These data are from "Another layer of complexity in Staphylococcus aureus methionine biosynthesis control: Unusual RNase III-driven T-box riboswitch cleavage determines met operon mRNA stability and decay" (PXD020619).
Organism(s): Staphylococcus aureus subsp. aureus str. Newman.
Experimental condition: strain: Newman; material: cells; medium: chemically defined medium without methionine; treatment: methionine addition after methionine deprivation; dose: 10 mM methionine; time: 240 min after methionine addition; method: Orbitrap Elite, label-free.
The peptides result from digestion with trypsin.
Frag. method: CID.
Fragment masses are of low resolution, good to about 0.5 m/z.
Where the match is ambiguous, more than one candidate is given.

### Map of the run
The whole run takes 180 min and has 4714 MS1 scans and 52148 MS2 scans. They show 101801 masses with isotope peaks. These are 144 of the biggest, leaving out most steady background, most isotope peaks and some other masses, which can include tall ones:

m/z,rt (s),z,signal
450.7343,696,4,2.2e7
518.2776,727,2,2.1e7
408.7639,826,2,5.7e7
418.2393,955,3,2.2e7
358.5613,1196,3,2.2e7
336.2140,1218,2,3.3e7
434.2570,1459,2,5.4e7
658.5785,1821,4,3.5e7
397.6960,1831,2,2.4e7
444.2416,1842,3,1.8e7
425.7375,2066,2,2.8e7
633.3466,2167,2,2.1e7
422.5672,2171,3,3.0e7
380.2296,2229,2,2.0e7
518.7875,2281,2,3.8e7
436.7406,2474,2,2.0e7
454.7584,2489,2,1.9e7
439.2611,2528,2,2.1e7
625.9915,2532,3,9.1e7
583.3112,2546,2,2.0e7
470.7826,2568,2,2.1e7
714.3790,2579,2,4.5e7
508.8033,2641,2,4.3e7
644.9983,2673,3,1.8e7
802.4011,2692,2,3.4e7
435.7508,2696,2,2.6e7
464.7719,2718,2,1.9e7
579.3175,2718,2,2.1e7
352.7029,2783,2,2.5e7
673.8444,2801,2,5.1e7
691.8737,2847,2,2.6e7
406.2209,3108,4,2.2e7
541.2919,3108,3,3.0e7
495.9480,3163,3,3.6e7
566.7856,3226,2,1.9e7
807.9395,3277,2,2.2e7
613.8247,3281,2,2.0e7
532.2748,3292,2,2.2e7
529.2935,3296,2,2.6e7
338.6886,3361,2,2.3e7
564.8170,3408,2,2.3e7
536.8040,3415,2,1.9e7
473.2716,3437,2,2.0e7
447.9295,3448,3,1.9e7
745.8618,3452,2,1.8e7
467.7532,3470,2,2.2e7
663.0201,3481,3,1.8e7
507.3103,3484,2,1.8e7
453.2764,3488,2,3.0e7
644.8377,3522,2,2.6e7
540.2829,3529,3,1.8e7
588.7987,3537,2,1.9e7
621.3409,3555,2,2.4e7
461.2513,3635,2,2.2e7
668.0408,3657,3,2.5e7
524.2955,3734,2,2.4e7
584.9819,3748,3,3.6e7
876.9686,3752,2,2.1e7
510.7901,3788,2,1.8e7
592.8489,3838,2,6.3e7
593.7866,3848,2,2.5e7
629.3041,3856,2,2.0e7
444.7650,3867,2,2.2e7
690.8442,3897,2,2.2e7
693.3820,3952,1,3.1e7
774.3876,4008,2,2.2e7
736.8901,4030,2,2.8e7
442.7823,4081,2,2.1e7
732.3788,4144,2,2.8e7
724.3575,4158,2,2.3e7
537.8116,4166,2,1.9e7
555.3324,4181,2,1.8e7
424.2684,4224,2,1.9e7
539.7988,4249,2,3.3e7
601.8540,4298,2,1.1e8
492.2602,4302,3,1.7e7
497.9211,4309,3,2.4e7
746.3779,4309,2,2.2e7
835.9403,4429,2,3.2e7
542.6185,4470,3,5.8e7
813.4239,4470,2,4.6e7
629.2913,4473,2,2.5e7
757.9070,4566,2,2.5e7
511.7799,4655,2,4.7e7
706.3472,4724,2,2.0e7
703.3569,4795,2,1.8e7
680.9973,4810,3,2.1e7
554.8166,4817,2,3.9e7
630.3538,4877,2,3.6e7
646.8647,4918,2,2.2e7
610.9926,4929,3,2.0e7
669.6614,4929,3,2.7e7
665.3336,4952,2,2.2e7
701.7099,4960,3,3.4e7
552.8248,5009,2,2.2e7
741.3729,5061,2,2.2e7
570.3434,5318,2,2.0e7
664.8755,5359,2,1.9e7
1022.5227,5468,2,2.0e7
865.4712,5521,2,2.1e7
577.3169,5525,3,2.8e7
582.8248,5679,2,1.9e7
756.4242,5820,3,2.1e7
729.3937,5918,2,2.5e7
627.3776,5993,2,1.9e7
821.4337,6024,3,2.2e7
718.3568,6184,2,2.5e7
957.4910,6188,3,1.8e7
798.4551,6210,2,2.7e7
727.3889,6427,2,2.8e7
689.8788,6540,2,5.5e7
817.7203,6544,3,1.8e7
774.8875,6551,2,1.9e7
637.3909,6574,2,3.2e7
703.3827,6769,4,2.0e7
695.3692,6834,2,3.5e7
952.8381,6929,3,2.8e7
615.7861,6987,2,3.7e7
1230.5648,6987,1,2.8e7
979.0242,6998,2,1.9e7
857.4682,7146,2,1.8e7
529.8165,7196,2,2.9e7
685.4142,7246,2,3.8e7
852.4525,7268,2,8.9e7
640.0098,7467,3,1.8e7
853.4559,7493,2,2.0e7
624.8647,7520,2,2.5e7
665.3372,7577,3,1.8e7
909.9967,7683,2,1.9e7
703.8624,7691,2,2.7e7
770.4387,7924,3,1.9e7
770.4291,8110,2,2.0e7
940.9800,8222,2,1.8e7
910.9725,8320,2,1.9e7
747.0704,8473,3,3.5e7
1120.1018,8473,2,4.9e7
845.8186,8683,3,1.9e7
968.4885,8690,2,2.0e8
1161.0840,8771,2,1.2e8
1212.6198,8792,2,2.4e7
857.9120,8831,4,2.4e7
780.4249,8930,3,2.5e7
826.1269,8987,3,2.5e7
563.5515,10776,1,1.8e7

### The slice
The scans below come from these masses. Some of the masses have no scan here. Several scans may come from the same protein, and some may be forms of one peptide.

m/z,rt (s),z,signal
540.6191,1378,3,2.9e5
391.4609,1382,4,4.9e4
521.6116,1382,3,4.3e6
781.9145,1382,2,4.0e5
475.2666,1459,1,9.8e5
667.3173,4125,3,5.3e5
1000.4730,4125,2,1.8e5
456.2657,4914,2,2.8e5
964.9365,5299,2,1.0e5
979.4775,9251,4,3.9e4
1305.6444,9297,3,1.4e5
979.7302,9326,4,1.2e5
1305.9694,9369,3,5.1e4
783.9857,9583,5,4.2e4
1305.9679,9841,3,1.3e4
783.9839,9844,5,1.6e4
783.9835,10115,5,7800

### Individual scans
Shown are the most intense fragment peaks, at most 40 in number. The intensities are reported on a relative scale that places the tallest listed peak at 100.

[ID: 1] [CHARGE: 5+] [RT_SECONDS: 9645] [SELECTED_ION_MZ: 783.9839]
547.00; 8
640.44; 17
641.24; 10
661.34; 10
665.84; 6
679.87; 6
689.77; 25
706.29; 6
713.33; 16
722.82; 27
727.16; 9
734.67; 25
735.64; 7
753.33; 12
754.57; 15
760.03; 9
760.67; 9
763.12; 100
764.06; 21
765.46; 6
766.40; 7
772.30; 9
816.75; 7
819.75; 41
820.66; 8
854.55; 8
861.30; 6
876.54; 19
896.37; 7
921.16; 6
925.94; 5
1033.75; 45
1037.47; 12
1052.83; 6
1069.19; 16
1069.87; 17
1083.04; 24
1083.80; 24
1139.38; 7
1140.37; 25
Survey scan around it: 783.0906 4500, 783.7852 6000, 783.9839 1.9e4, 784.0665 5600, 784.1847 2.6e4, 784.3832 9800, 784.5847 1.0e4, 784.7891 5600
Match: LQEEDPTFHAHTDEETGQVIIGGMGELHLDILVDR at M+1 (0.55)
Protein: Elongation factor G (fusA, P68790), if the peptide is right
What each peak is:
* 640.44 = y11^2+
* 734.67 = y13^2+ +GM
* 763.12 = y14^2+ +G
* 819.75 = y15^2+ +I
* 1033.75 = b18^2+
* 1083.04 = b19^2+ +V

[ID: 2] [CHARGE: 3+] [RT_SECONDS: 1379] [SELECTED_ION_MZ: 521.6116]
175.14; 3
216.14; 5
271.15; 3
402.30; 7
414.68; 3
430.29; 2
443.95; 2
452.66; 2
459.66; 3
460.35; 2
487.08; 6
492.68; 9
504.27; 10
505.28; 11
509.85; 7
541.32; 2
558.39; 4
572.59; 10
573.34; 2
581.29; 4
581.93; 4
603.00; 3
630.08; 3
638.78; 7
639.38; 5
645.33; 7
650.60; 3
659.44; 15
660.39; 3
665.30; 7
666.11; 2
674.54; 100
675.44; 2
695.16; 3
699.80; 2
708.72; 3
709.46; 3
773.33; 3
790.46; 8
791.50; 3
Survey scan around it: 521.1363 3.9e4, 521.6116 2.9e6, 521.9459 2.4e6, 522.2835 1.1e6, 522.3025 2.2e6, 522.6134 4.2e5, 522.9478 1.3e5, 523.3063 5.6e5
Match: SKADQDKMTQALVK (0.99)
Protein: Elongation factor G (fusA, P68790)
What each peak is:
* 430.29 = y4
* 558.39 = y5 +Q
* 659.44 = y6 +T
* 790.46 = y7 +M
* 581.29 = y10^2+ +QDK
* 638.78 = y11^2+ +D
* 674.54 = y12^2+ +A
* 492.68 = y13^3+ +K
* 216.14 = b2 +SK
* 402.30 = b4 +AD
* 645.33 = b6 +QD
* 773.33 = b7 +K
* 603.00 = b11^2+
* 541.32 = y5-NH3
* 572.59 = y10-H2O^2+
* 660.39 = y6 iso1
* 791.50 = y7 iso1

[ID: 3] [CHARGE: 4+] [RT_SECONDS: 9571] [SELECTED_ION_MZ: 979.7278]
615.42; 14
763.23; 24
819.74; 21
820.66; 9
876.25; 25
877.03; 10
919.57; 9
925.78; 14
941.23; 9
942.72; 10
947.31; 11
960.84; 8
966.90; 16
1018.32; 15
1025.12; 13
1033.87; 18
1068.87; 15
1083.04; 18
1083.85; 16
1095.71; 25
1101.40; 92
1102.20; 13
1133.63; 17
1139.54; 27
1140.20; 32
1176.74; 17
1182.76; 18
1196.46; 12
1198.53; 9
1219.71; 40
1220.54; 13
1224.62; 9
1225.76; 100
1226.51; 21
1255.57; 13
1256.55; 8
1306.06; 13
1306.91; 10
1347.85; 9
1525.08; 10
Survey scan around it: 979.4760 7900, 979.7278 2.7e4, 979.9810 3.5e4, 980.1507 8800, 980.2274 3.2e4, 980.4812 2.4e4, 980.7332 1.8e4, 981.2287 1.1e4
Match: LQEEDPTFHAHTDEETGQVIIGGMGELHLDILVDR at M+1 (0.75); LQEEDPTFHAHTDEETGQ(+0.98)VIIGGMGELHLDILVDR (0.05)
The extra dalton could be deamidation or an isotope peak.
Protein: Elongation factor G (fusA, P68790)
What each peak is (top candidate):
* 1525.08 = y14
* 763.23 = y14^2+
* 819.74 = y15^2+ +I
* 876.25 = y16^2+ +I
* 925.78 = y17^2+ +V
* 1018.32 = y19^2+ +GQ
* 1255.57 = y23^2+
* 1306.06 = y24^2+ +T
* 941.23 = b16^2+
* 1033.87 = b18^2+ +GQ
* 1083.04 = b19^2+ +V
* 1196.46 = b21^2+ +II
* 1224.62 = b22^2+ +G
* 615.42 = y5 or b5
* 1068.87 = y20^2+ or y29^3+
* 1139.54 = b20^2+ or y31^3+

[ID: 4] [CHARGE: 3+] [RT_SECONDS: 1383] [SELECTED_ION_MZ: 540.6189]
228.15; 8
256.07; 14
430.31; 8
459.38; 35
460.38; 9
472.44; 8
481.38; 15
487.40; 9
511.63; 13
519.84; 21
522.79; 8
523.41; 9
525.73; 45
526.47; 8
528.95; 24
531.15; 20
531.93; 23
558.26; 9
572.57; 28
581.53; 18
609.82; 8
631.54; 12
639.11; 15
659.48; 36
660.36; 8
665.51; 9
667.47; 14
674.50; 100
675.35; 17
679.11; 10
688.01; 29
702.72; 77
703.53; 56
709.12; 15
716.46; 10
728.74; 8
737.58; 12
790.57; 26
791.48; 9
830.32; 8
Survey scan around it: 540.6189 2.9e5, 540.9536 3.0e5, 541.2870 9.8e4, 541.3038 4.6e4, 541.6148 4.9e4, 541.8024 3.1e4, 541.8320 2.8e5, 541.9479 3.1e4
Compared with scan 2, this peptide measures about 57.02 Da heavier. The peaks in common include that scan's y4, y6, y7, y10^2+, y11^2+ and y12^2+. Shifted by that mass, divided by the ion's charge: that scan's b4 to 459.38, b7 to 830.32, b11^2+ to 631.54.
Match: (+57.02)-SKADQDKMTQALVK (0.50); SK(+57.02)ADQDKMTQALVK (0.15)
Same sequence; the site is what is uncertain.
Protein: Elongation factor G (fusA, P68790), if the peptide is right
What each peak is (top candidate):
* 430.31 = y4
* 659.48 = y6 +TQ
* 790.57 = y7 +M
* 581.53 = y10^2+ +QDK
* 639.11 = y11^2+ +D
* 674.50 = y12^2+ +A
* 459.38 = b4
* 830.32 = b7 +QDK
* 481.38 = b8^2+ +M
* 531.93 = b9^2+ +T
* 631.54 = b11^2+ +QA
* 688.01 = b12^2+ +L
* 737.58 = b13^2+ +V
* 228.15 = y2-H2O
* 472.44 = b8-H2O^2+
* 679.11 = b12-H2O^2+
* 460.38 = b4 iso1
* 660.36 = y6 iso1
* 791.48 = y7 iso1

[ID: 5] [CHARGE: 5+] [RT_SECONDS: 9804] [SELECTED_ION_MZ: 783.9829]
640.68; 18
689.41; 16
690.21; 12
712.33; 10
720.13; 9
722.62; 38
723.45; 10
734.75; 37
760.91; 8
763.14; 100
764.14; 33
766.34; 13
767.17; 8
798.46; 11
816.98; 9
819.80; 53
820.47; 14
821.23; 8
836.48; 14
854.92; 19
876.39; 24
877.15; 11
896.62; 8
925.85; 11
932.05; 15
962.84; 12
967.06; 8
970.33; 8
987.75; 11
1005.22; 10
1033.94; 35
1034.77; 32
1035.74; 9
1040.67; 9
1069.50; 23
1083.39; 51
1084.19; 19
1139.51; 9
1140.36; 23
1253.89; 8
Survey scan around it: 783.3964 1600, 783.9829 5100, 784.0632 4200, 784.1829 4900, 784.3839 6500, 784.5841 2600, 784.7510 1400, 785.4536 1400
Match: LQEEDPTFHAHTDEETGQVIIGGMGELHLDILVDR at M+1 (0.40); LQEEDPTFHAHTDEETGQ(+0.98)VIIGGMGELHLDILVDR (0.20); LQ(+0.98)EEDPTFHAHTDEETGQVIIGGMGELHLDILVDR (0.15)
Protein: Elongation factor G (fusA, P68790), if the peptide is right
What each peak is (top candidate):
* 734.75 = y13^2+
* 763.14 = y14^2+ +G
* 819.80 = y15^2+ +I
* 925.85 = y17^2+ +VI
* 712.33 = b6
* 1033.94 = b18^2+
* 1083.39 = b19^2+ +V
* 722.62 = b19^3+
* 1069.50 = a9
* 816.98 = b22^3+ or b14-H2O^2+
* 1139.51 = b20^2+ or y31^3+

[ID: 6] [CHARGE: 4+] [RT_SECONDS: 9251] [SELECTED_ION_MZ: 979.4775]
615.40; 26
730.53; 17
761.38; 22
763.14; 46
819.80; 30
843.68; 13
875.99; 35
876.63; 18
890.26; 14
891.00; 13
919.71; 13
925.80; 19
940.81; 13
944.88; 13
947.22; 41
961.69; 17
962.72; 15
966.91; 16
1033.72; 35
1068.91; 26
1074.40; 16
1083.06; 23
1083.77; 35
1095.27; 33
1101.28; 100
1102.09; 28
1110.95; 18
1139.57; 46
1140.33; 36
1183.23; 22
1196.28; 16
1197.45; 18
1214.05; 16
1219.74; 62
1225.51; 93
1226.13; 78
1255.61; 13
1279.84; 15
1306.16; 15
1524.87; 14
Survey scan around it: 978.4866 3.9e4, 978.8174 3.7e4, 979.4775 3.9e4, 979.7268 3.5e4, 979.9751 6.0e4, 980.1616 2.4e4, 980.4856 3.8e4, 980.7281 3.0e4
Match: LQEEDPTFHAHTDEETGQVIIGGMGELHLDILVDR (0.90)
Protein: Elongation factor G (fusA, P68790)
What each peak is:
* 730.53 = y6
* 843.68 = y7 +L
* 1279.84 = y11
* 1524.87 = y14 +GGM
* 763.14 = y14^2+
* 819.80 = y15^2+ +I
* 875.99 = y16^2+ +I
* 925.80 = y17^2+ +V
* 1255.61 = y23^2+
* 1225.51 = y33^3+
* 761.38 = b13^2+
* 1033.72 = b18^2+
* 1083.06 = b19^2+ +V
* 1196.28 = b21^2+ +II
* 615.40 = y5 or b5
* 1068.91 = y20^2+ or y29^3+
* 1074.40 = b19-H2O^2+ or b19-NH3^2+
* 1101.28 = y30^3+ or b30^3+
* 1139.57 = b20^2+ or y31^3+

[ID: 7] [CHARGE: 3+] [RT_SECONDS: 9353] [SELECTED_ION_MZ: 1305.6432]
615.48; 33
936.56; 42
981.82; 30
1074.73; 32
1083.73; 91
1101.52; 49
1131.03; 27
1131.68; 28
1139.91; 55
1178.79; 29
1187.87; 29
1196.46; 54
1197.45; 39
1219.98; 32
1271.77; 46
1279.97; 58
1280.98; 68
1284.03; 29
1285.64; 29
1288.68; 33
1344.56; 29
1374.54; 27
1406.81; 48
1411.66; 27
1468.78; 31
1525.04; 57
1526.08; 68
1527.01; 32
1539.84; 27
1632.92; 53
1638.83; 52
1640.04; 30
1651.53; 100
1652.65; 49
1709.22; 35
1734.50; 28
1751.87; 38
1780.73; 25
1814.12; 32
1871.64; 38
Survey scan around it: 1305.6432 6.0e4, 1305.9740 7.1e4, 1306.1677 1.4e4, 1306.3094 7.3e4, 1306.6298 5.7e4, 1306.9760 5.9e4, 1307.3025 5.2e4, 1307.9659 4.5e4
Same neutral mass as scan 6, at another charge, but 2 min later. The peaks in common include scan 6's b21^2+, y11 and y14.
Match: LQEEDPTFHAHTDEETGQVIIGGMGELHLDILVDR (0.60)
Protein: Elongation factor G (fusA, P68790), if the peptide is right
What each peak is:
* 1279.97 = y11
* 1525.04 = y14 +GGM
* 1374.54 = y25^2+
* 1406.81 = b12
* 1139.91 = b20^2+
* 1196.46 = b21^2+ +I
* 1411.66 = b26^2+
* 1632.92 = b14-H2O
* 615.48 = y5 or b5

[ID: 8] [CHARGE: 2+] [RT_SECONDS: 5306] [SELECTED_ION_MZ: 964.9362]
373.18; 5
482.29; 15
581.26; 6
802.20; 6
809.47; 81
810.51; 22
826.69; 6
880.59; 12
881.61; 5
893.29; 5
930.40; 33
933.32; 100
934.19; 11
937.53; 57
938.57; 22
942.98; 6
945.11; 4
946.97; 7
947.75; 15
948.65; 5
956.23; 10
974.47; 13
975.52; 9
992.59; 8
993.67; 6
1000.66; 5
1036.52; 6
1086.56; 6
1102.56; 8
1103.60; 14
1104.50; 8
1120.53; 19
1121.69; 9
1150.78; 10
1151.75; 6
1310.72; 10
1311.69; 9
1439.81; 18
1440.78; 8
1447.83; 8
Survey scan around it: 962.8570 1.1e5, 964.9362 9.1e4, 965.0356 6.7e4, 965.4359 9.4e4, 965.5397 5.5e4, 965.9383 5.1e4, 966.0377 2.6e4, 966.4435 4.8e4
Match: none found

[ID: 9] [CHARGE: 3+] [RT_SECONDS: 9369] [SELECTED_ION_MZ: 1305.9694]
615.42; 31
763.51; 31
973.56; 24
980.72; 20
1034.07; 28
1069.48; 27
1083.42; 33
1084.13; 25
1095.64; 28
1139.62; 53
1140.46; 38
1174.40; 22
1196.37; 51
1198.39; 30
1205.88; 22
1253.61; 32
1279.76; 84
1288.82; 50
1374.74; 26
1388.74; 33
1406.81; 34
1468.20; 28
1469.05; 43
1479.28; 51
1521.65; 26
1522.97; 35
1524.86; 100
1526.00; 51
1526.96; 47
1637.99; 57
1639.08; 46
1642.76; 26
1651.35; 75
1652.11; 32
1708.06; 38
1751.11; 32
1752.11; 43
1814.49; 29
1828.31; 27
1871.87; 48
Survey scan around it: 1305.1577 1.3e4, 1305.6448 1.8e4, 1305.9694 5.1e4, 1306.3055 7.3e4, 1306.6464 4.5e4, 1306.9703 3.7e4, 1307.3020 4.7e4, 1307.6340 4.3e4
Against scan 6, the neutral mass is about 1.01 Da heavier. Shared peaks include scan 6's b18^2+, b19^2+, y11 and y14.
Match: LQEEDPTFHAHTDEETGQ(+0.98)VIIGGMGELHLDILVDR (0.75); LQEEDPTFHAHTDEETGQVIIGGMGELHLDILVDR at M+1 (0.05)
The extra dalton could be deamidation or an isotope peak.
Protein: Elongation factor G (fusA, P68790), if the peptide is right
What each peak is (top candidate):
* 980.72 = y8
* 1279.76 = y11 +GEL
* 1524.86 = y14 +GGM
* 1637.99 = y15 +I
* 1751.11 = y16 +I
* 1069.48 = y20^2+
* 1198.39 = y22^2+ +EE
* 1374.74 = y25^2+ +HTD
* 1406.81 = b12
* 1521.65 = b13 +D
* 1034.07 = b18^2+
* 1083.42 = b19^2+ +V
* 1253.61 = b23^2+
* 1469.05 = b27^2+
* 1708.06 = b31^2+
* 1871.87 = b34^2+ +LVD
* 1205.88 = y10-NH3
* 1388.74 = b12-H2O
* 615.42 = y5 or b5
* 1651.35 = b30^2+ or y30^2+
* 1526.00 = y14 iso1
* 1639.08 = y15 iso1

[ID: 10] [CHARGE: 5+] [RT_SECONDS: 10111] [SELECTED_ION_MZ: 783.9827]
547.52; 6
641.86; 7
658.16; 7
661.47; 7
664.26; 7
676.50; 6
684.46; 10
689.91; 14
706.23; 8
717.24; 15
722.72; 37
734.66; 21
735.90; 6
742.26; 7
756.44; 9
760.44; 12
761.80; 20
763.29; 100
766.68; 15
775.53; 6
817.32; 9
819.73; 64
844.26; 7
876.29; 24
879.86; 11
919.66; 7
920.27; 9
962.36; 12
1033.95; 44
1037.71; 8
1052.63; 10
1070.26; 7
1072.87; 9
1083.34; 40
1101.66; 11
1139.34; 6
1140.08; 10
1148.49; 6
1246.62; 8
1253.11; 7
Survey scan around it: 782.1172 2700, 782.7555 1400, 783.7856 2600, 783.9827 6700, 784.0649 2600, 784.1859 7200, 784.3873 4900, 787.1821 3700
Match: LQ(+0.98)EEDPTFHAHTDEETGQVIIGGMGELHLDILVDR (0.45); LQEEDPTFHAHTDEETGQVIIGGMGELHLDILVDR at M+1 (0.20); LQEEDPTFHAHTDEETGQ(+0.98)VIIGGMGELHLDILVDR (0.10)
Protein: Elongation factor G (fusA, P68790), if the peptide is right
What each peak is (top candidate):
* 547.52 = y9^2+
* 734.66 = y13^2+
* 763.29 = y14^2+ +G
* 819.73 = y15^2+ +I
* 876.29 = y16^2+ +I
* 761.80 = b13^2+
* 1033.95 = b18^2+
* 689.91 = b18^3+
* 1083.34 = b19^2+ +V
* 722.72 = b19^3+
* 1140.08 = b20^2+ +I
* 760.44 = b20^3+
* 879.86 = b24^3+
* 817.32 = b22^3+ or b14-H2O^2+

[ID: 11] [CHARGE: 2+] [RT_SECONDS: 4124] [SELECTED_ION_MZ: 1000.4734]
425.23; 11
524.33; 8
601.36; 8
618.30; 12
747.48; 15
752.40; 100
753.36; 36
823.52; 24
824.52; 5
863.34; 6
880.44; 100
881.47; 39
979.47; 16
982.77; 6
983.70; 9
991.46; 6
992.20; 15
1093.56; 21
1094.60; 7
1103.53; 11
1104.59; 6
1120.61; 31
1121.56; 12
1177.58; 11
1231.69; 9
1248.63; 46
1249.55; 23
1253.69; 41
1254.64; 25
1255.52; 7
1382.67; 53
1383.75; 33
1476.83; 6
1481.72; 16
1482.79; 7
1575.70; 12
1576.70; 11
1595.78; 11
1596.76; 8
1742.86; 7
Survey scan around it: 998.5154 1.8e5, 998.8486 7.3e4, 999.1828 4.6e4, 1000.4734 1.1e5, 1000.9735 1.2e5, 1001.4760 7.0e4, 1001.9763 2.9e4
Match: KEFNVEC(+57.02)NVGAPMVSYR (0.99)
Protein: Elongation factor G (fusA, P68790)
What each peak is:
* 425.23 = y3 +SYR
* 524.33 = y4 +V
* 752.40 = y6 +PM
* 823.52 = y7 +A
* 880.44 = y8 +G
* 979.47 = y9 +V
* 1093.56 = y10 +N
* 1253.69 = y11 +C(+57.02)
* 1382.67 = y12 +E
* 1481.72 = y13 +V
* 1595.78 = y14 +N
* 1742.86 = y15 +F
* 618.30 = b5
* 747.48 = b6 +E
* 1120.61 = b9 +C(+57.02)NV
* 1177.58 = b10 +G
* 1248.63 = b11 +A
* 1476.83 = b13 +PM
* 1575.70 = b14 +V
* 601.36 = b5-NH3
* 1103.53 = b9-NH3
* 1231.69 = b11-NH3
* 991.46 = precursor-H2O^2+
* 753.36 = y6 iso1
* 824.52 = y7 iso1
* 881.47 = y8 iso1
* 1094.60 = y10 iso1
* 1104.59 = b9-NH3 iso1
* 1121.56 = b9 iso1
* 1249.55 = b11 iso1
* 1254.64 = y11 iso1
* 1383.75 = y12 iso1
* 1482.79 = y13 iso1
* 1576.70 = b14 iso1
* 1596.76 = y14 iso1

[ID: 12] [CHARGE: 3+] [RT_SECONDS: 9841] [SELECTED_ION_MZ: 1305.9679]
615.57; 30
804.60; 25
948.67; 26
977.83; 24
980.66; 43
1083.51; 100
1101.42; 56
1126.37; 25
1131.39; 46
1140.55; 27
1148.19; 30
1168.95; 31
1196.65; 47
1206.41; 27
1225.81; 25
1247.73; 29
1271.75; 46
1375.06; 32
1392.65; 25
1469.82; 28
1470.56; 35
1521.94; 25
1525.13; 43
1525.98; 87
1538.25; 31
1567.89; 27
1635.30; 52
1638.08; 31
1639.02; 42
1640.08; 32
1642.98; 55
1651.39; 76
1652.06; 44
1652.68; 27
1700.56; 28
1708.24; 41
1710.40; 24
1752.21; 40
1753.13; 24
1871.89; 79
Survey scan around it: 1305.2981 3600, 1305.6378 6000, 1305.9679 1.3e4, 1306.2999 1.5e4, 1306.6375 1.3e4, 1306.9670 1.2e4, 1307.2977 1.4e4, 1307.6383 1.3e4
Match: LQEEDPTFHAHTDEETGQVIIGGMGELHLDILVDR at M+1 (0.30); LQEEDPTFHAHTDEETGQ(+0.98)VIIGGMGELHLDILVDR (0.20); LQ(+0.98)EEDPTFHAHTDEETGQVIIGGMGELHLDILVDR (0.05)
Protein: Elongation factor G (fusA, P68790), if the peptide is right
What each peak is (top candidate):
* 980.66 = y8
* 1525.13 = y14
* 1638.08 = y15 +I
* 1168.95 = b10
* 1521.94 = b13 +HTD
* 615.57 = y5 or b5

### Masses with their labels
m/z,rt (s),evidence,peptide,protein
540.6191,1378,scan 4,(+57.02)-SKADQDKMTQALVK (uncertain),"fusA, if the peptide is right"
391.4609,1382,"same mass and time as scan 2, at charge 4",SKADQDKMTQALVK,fusA
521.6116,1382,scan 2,SKADQDKMTQALVK,fusA
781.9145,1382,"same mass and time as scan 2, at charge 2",SKADQDKMTQALVK,fusA
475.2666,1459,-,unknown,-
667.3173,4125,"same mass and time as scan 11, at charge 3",KEFNVEC(+57.02)NVGAPMVSYR,fusA
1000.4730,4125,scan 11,KEFNVEC(+57.02)NVGAPMVSYR,fusA
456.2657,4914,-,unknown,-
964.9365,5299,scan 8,unknown,-
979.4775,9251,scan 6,LQEEDPTFHAHTDEETGQVIIGGMGELHLDILVDR,fusA
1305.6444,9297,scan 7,LQEEDPTFHAHTDEETGQVIIGGMGELHLDILVDR (uncertain),"fusA, if the peptide is right"
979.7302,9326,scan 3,LQEEDPTFHAHTDEETGQVIIGGMGELHLDILVDR at M+1 (uncertain),fusA
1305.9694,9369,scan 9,LQEEDPTFHAHTDEETGQ(+0.98)VIIGGMGELHLDILVDR (uncertain),"fusA, if the peptide is right"
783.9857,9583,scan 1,LQEEDPTFHAHTDEETGQVIIGGMGELHLDILVDR at M+1 (uncertain),"fusA, if the peptide is right"
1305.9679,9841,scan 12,LQEEDPTFHAHTDEETGQVIIGGMGELHLDILVDR at M+1 (only a guess),"fusA, if the peptide is right"
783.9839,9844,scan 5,LQEEDPTFHAHTDEETGQVIIGGMGELHLDILVDR at M+1 (only a guess),"fusA, if the peptide is right"
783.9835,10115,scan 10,LQ(+0.98)EEDPTFHAHTDEETGQVIIGGMGELHLDILVDR (only a guess),"fusA, if the peptide is right"

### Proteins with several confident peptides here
- Scans 2, 3, 6 and 11: 3 peptides of Elongation factor G (fusA, P68790). These scans cover residues 416-464 and 467-483 of its 693 residues. Scans 1, 4, 5, 7, 9, 10 and 12 may belong here too.